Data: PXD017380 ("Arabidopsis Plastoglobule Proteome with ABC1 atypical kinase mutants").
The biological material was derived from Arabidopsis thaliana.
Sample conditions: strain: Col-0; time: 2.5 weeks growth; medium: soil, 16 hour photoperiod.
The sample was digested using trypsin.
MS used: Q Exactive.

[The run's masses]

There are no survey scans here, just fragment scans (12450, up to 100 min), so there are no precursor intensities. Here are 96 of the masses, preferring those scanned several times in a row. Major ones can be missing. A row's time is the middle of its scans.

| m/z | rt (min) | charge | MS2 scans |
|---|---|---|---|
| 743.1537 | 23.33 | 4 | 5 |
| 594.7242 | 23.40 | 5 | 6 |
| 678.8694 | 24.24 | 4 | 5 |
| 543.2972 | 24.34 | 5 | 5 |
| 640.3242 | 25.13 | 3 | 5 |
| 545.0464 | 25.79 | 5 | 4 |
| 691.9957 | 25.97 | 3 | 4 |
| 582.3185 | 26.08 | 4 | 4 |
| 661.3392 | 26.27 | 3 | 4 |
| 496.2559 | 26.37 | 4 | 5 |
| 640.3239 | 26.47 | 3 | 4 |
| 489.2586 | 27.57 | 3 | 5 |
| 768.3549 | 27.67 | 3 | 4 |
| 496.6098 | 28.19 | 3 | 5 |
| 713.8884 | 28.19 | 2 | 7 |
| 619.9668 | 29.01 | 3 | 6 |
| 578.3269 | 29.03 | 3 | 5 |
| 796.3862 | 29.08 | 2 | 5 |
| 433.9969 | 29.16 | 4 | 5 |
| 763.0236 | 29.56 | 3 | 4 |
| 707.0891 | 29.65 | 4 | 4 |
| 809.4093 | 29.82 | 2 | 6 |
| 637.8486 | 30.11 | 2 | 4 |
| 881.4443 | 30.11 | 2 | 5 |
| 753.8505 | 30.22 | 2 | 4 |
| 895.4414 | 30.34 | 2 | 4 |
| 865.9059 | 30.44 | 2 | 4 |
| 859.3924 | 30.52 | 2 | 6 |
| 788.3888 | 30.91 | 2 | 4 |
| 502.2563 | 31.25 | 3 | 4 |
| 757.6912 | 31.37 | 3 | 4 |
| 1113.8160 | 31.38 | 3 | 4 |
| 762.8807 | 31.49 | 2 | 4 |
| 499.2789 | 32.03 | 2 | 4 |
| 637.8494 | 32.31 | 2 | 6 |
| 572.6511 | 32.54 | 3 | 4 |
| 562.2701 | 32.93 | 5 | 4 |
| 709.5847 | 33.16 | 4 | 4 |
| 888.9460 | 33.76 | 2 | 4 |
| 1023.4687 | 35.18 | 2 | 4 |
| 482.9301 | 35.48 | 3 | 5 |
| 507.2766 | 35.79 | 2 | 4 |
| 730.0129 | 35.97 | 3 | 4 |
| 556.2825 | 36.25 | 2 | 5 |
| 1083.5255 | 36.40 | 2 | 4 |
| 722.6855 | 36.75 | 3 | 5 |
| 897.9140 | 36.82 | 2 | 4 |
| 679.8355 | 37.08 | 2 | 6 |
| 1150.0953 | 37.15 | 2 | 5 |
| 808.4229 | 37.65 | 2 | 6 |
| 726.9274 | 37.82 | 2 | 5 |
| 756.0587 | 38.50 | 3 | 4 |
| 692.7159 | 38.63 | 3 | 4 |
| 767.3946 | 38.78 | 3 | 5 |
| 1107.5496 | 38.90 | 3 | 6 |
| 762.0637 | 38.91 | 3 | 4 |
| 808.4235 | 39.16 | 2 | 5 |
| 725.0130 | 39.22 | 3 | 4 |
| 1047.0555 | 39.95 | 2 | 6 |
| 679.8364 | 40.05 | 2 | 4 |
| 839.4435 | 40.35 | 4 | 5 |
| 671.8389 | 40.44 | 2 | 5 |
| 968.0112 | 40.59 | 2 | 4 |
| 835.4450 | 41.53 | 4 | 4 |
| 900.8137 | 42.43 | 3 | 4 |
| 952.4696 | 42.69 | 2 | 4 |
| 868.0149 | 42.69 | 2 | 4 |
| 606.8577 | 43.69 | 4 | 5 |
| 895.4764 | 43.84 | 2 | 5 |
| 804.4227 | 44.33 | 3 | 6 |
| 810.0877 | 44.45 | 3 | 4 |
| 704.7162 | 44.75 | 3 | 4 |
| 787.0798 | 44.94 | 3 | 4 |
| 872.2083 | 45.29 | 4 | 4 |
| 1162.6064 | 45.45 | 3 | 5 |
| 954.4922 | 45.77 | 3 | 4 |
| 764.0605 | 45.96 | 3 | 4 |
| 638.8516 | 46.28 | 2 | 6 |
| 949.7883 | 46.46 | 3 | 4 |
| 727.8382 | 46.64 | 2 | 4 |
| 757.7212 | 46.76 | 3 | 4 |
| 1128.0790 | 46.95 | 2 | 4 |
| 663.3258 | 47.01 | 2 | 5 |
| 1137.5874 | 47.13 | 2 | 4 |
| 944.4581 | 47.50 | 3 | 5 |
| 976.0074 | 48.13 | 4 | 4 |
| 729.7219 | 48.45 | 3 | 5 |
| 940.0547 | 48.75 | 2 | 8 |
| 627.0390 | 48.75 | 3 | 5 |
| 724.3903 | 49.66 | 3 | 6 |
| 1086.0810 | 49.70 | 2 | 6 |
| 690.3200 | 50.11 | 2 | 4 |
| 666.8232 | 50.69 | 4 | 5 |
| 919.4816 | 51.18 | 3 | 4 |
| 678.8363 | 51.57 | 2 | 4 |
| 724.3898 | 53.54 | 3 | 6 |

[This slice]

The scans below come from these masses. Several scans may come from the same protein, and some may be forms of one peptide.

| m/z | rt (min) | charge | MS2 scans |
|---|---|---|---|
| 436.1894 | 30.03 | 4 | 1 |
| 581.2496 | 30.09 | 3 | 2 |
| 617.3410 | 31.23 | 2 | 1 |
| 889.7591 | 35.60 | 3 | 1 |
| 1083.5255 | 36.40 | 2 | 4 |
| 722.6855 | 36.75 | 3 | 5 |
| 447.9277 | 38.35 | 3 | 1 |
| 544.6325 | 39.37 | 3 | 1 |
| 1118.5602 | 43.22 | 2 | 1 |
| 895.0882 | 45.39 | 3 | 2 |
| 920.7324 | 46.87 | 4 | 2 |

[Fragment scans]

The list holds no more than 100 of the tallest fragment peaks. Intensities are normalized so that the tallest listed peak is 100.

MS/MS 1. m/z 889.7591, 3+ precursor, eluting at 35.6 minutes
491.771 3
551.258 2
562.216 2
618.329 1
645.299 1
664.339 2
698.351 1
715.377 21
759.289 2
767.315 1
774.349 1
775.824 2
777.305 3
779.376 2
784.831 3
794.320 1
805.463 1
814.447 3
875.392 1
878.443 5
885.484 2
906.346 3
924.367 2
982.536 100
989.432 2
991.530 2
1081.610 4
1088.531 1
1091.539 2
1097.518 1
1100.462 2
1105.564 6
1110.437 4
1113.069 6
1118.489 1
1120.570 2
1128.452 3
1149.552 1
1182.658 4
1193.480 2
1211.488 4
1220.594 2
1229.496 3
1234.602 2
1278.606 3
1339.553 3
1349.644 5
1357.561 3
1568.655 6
Match: EGTYENTEGFTQQTVPAVPTVGDAR
Estimated probability: 0.90
Source protein: NADH dehydrogenase [ubiquinone] iron-sulfur protein 1, mitochondrial (EMB1467, Q9FGI6)
Assignments: y(10) 2+ 491.771, b(5)-H2O 562.216, y(6) 618.329, y(7)-NH3 698.351, y(7) 715.377, b(7)-H2O 777.305, y(8) 814.447, y(9) 885.484, b(8)-H2O 906.346, b(8) 924.367, y(10) 982.536, y(11) 1081.610, a(10) 1100.462, b(10)-H2O 1110.437, b(10) 1128.452, y(12) 1182.658, b(11)-H2O 1211.488, b(11) 1229.496, b(12)-H2O 1339.553, b(12) 1357.561, b(14)-H2O 1568.655

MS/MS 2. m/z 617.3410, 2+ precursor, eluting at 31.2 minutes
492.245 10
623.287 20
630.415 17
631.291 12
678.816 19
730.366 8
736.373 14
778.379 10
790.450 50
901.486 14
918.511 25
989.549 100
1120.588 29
Match: IMAQC[+57.0215]SAVLLK
Estimated probability: 0.99
Source protein: NADH dehydrogenase [ubiquinone] iron-sulfur protein 1, mitochondrial (EMB1467, Q9FGI6)
Assignments: y(6) 630.415, y(7) 790.450, y(8)-NH3 901.486, y(8) 918.511, y(9) 989.549, y(10) 1120.588

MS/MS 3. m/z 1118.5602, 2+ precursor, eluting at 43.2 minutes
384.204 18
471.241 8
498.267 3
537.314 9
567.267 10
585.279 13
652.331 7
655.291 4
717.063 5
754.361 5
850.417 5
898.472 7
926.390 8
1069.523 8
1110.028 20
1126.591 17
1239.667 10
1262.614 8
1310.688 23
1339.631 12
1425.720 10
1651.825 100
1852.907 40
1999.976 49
Match: VHFSNPEDAIEVFVDGYAVK
Estimated probability: 0.90
Source protein: NADH dehydrogenase [ubiquinone] iron-sulfur protein 1, mitochondrial (EMB1467, Q9FGI6)
Assignments: b(3) 384.204, b(4) 471.241, b(5)-H2O 567.267, b(5) 585.279, y(6) 652.331, internal-PEDAIE 655.291, b(15) 2+ 850.417, y(8) 898.472, b(8) 926.390, p-NH3 2+ 1110.028, y(10) 1126.591, y(11) 1239.667, y(12) 1310.688, y(13) 1425.720, y(15) 1651.825, y(17) 1852.907, y(18) 1999.976

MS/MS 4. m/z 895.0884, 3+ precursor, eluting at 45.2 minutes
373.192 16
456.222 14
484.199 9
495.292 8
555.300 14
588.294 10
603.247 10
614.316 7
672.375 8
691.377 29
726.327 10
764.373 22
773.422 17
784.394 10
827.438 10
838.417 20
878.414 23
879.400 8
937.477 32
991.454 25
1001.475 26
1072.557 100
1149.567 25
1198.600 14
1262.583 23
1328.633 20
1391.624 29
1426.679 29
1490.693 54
Match: EAMSTTPFQTVVENFYM[+15.9949]TNSITR
Estimated probability: 0.90
Source protein: NADH dehydrogenase [ubiquinone] iron-sulfur protein 1, mitochondrial (EMB1467, Q9FGI6)
Assignments: b(6)-H2O 603.247, internal-PFQTVV 672.375, y(6) 691.377, y(7) 838.417, y(8)-CH4SO 937.477, y(8) 1001.475, y(10) 1262.583, y(11) 1391.624, y(12) 1490.693

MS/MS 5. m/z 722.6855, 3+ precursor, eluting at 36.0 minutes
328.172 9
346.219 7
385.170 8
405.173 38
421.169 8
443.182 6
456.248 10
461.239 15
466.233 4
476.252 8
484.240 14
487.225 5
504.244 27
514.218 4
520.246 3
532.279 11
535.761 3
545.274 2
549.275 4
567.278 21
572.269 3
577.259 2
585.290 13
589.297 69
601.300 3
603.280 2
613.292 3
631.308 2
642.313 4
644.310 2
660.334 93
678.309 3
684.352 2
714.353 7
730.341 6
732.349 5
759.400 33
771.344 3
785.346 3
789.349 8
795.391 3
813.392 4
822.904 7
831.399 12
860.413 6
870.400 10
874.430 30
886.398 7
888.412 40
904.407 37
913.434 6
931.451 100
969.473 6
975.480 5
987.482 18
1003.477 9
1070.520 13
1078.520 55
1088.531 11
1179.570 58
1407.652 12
Match: FQEVPETGVTFGDVAGADQAK
Estimated probability: 0.99
Source protein: ATP-dependent zinc metalloprotease FTSH 5, chloroplastic (FTSH5, Q9FH02)
Assignments: b(3) 405.173, y(4) 461.239, y(10) 2+ 466.233, a(4) 476.252, internal-PETGV 484.240, b(4)-NH3 487.225, b(4) 504.244, y(5) 532.279, y(6)-NH3 572.269, internal-PETGVT 585.290, y(6) 589.297, b(5) 601.300, y(13)-NH3 2+ 631.308, y(7) 660.334, b(6) 730.341, y(8) 759.400, y(17)-H2O 2+ 822.904, b(7) 831.399, a(8) 860.413, b(8)-H2O 870.400, y(9) 874.430, b(8) 888.412, y(10)-H2O 913.434, y(10) 931.451, b(9)-H2O 969.473, b(9) 987.482, b(10)-H2O 1070.520, y(11) 1078.520, b(10) 1088.531, y(12) 1179.570, b(13) 1407.652

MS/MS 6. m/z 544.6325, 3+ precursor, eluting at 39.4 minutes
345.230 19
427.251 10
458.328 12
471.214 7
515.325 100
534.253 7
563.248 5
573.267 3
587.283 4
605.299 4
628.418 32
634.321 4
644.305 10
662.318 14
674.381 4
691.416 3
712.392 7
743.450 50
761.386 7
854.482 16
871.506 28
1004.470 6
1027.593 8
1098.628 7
Match: FASEVAGVQDLGILGR
Estimated probability: 0.99
Source protein: NADH dehydrogenase [ubiquinone] iron-sulfur protein 1, mitochondrial (EMB1467, Q9FGI6)
Assignments: y(3) 345.230, y(8)-H2O 2+ 427.251, y(5) 515.325, b(5) 534.253, b(6)-H2O 587.283, b(6) 605.299, y(6) 628.418, a(7) 634.321, b(7)-H2O 644.305, b(7) 662.318, y(7) 743.450, b(8) 761.386, y(8)-NH3 854.482, y(8) 871.506, b(10) 1004.470, y(10) 1027.593, y(11) 1098.628

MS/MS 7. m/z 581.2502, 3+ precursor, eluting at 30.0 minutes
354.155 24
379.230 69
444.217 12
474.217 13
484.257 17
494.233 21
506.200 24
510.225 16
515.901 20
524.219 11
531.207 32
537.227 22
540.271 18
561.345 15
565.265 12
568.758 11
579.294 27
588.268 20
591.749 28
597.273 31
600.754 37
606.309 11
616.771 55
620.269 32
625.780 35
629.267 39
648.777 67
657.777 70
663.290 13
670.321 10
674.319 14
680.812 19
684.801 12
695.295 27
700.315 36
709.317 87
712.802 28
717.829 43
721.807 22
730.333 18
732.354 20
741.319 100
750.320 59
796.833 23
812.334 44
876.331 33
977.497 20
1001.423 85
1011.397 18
Match: GGQGGAGGPGGLGGPM[+15.9949]DFGR + an aluminium ion in place of three protons (+23.958 Da) (site open)
Estimated probability: 0.35
Source protein: ATP-dependent zinc metalloprotease FTSH 5, chloroplastic (FTSH5, Q9FH02), if the peptide is right
Assignments: b(8)-H2O 524.219, y(12)-CH4SO 2+ 568.758, y(12)-H2O 2+ 591.749, y(12) 2+ 600.754, y(13)-H2O 2+ 620.269, y(14)-CH4SO 2+ 625.780, y(13) 2+ 629.267, y(14)-H2O 2+ 648.777, y(14) 2+ 657.777, y(16)-H2O 2+ 712.802, y(16) 2+ 721.807, y(17)-H2O 2+ 741.319, y(17) 2+ 750.320, y(8) 876.331

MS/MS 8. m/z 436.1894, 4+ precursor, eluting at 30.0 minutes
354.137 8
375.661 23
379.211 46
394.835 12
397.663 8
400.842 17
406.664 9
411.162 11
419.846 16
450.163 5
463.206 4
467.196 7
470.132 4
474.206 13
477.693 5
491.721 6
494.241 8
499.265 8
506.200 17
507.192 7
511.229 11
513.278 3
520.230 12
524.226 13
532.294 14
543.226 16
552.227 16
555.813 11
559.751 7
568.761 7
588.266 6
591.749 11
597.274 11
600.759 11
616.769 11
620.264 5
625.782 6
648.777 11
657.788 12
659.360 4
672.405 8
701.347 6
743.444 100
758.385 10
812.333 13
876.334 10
Match: GGQGGAGGPGGLGGPM[+15.9949]DFGR plus an aluminium ion in place of three protons (+23.958 Da), site not determined
Estimated probability: 0.30
Source protein: ATP-dependent zinc metalloprotease FTSH 5, chloroplastic (FTSH5, Q9FH02), if the peptide is right
Assignments: y(3) 379.211, b(6)-NH3 411.162, b(7)-H2O 467.196, y(11)-CH4SO 2+ 520.230, b(8)-H2O 524.226, y(11)-H2O 2+ 543.226, y(11) 2+ 552.227, y(12)-CH4SO 2+ 568.761, y(12)-H2O 2+ 591.749, y(12) 2+ 600.759, y(13)-H2O 2+ 620.264, y(14)-CH4SO 2+ 625.782, y(14)-H2O 2+ 648.777, y(14) 2+ 657.788, y(8)-CH4SO 812.333, y(8) 876.334

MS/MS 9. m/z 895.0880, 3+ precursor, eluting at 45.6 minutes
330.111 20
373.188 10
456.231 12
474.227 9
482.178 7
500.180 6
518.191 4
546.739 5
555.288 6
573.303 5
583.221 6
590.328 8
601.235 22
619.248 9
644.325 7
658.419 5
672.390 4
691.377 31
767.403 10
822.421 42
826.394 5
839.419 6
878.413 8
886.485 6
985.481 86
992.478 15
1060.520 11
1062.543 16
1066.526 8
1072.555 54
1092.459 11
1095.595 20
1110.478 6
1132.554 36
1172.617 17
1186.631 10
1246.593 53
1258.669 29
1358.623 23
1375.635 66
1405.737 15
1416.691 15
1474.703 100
Match: EAM[+15.9949]STTPFQTVVENFYMTNSITR
Estimated probability: 0.90
Source protein: NADH dehydrogenase [ubiquinone] iron-sulfur protein 1, mitochondrial (EMB1467, Q9FGI6)
Assignments: b(3)-H2O 330.111, internal-PFQ 373.188, b(5)-H2O 518.191, y(5)-NH3 573.303, y(5) 590.328, b(6)-H2O 619.248, y(6) 691.377, y(7) 822.421, y(8) 985.481, b(10) 1110.478, y(9) 1132.554, y(10) 1246.593, y(11) 1375.635, y(12) 1474.703
Looks chimeric with: VGVQFYHDLIDELLK [z=2] - b(10) 1172.617, y(10) 1258.669, y(11) 1405.737, b(12) 1416.691

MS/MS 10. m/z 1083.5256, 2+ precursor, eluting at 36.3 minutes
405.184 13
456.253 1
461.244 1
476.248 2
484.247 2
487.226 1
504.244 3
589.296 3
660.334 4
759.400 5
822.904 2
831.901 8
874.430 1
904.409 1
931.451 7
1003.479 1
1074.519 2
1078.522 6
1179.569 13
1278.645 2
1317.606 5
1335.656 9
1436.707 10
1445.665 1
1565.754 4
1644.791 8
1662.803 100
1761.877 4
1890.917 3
Same neutral mass as scan 5, at another charge and at about the same time. Recurring here: scan 5's b(4), y(6), y(7), y(8), y(9), y(10), y(11) and y(12).
Match: FQEVPETGVTFGDVAGADQAK
Estimated probability: 0.98
Source protein: ATP-dependent zinc metalloprotease FTSH 5, chloroplastic (FTSH5, Q9FH02)
Assignments: b(3) 405.184, b(4)-NH3 487.226, b(4) 504.244, y(6) 589.296, y(7) 660.334, y(8) 759.400, y(17)-H2O 2+ 822.904, y(17) 2+ 831.901, y(9) 874.430, y(10) 931.451, p-H2O 2+ 1074.519, y(11) 1078.522, y(12) 1179.569, y(13) 1278.645, y(14) 1335.656, y(15) 1436.707, y(16) 1565.754, y(17)-H2O 1644.791, y(17) 1662.803, y(18) 1761.877, y(19) 1890.917

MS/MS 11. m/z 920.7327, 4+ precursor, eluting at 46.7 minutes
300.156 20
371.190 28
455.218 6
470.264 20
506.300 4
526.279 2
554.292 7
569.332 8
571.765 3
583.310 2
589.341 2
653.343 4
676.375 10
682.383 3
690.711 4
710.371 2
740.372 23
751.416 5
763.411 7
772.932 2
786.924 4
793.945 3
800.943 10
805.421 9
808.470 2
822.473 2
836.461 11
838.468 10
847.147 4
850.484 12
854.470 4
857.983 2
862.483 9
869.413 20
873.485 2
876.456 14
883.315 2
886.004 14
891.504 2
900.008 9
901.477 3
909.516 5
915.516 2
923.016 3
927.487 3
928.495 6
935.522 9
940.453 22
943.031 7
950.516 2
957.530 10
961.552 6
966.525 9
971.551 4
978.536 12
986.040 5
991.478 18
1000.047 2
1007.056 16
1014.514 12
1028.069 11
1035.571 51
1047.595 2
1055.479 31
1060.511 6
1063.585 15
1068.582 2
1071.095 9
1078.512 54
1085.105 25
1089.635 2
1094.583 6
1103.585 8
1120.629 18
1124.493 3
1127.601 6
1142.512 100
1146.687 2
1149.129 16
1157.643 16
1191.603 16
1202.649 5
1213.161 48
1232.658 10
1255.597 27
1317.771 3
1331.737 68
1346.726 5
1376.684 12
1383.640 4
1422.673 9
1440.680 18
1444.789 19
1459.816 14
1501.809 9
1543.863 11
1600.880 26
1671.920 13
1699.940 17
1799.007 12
Match: DALAVVGDIIHQVKPDEIVGVAGQLSDAESM[+15.9949]M[+15.9949]VLK
Estimated probability: 0.99
Source protein: NADH dehydrogenase [ubiquinone] iron-sulfur protein 1, mitochondrial (EMB1467, Q9FGI6)
Assignments: b(3) 300.156, b(4) 371.190, internal-PDEI 455.218, b(5) 470.264, y(4) 506.300, b(6) 569.332, y(10) 2+ 571.765, y(5)-CH4SO 589.341, y(5) 653.343, y(6)-CH4SO 676.375, b(20) 3+ 690.711, y(6) 740.372, y(7)-CH4SO 805.421, b(16) 2+ 836.461, b(9) 854.470, y(7) 869.413, y(8)-CH4SO 876.456, y(8) 940.453, b(18) 2+ 957.530, y(9)-CH4SO 991.478, b(19) 2+ 1007.056, b(20) 2+ 1035.571, y(9) 1055.479, y(10)-CH4SO 1078.512, b(21) 2+ 1085.105, b(22) 2+ 1120.629, y(10)-H2O 1124.493, y(32) 3+ 1127.601, y(10) 1142.512, b(23) 2+ 1149.129, y(11)-CH4SO 1191.603, b(24) 2+ 1213.161, b(12) 1232.658, y(11) 1255.597, b(13) 1331.737, y(13)-CH4SO 1376.684, y(12) 1383.640, y(13)-H2O 1422.673, y(13) 1440.680, b(14) 1459.816, b(16) 1671.920

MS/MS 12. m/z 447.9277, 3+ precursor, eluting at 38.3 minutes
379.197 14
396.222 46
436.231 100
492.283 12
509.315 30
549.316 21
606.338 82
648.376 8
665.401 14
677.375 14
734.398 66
Match: NPAIIVGAGLFNR
Estimated probability: 0.99
Source protein: NADH dehydrogenase [ubiquinone] iron-sulfur protein 1, mitochondrial (EMB1467, Q9FGI6)
Assignments: b(4)-NH3 379.197, b(4) 396.222, y(3) 436.231, b(5)-NH3 492.283, b(5) 509.315, y(4) 549.316, y(5) 606.338, b(7)-NH3 648.376, b(7) 665.401, y(6) 677.375, y(7) 734.398

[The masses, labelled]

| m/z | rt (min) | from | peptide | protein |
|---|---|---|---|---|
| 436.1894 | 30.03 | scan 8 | GGQGGAGGPGGLGGPM[+15.9949]DFGR with an aluminium ion in place of three protons (+23.958 Da); the site is not settled (only a guess) | FTSH5, if the peptide is right |
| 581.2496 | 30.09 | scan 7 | GGQGGAGGPGGLGGPM[+15.9949]DFGR, carrying an aluminium ion in place of three protons (+23.958 Da) at an undetermined site (only a guess) | FTSH5, if the peptide is right |
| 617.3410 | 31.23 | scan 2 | IMAQC[+57.0215]SAVLLK | EMB1467 |
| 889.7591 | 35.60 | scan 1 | EGTYENTEGFTQQTVPAVPTVGDAR | EMB1467 |
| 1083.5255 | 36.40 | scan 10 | FQEVPETGVTFGDVAGADQAK | FTSH5 |
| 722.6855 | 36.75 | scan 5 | FQEVPETGVTFGDVAGADQAK | FTSH5 |
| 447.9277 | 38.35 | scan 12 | NPAIIVGAGLFNR | EMB1467 |
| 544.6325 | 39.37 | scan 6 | FASEVAGVQDLGILGR | EMB1467 |
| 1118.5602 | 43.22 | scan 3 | VHFSNPEDAIEVFVDGYAVK | EMB1467 |
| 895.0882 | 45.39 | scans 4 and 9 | EAM[+15.9949]STTPFQTVVENFYMTNSITR | EMB1467 |
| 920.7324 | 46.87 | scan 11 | DALAVVGDIIHQVKPDEIVGVAGQLSDAESM[+15.9949]M[+15.9949]VLK | EMB1467 |

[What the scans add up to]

- Scans 1, 2, 3, 4, 6, 9, 11 and 12: 7 peptides of NADH dehydrogenase [ubiquinone] iron-sulfur protein 1, mitochondrial (EMB1467, Q9FGI6). These scans cover residues 65-84, 227-242, 363-397, 511-523, 627-651, 708-730 and 734-744 of its 748 residues.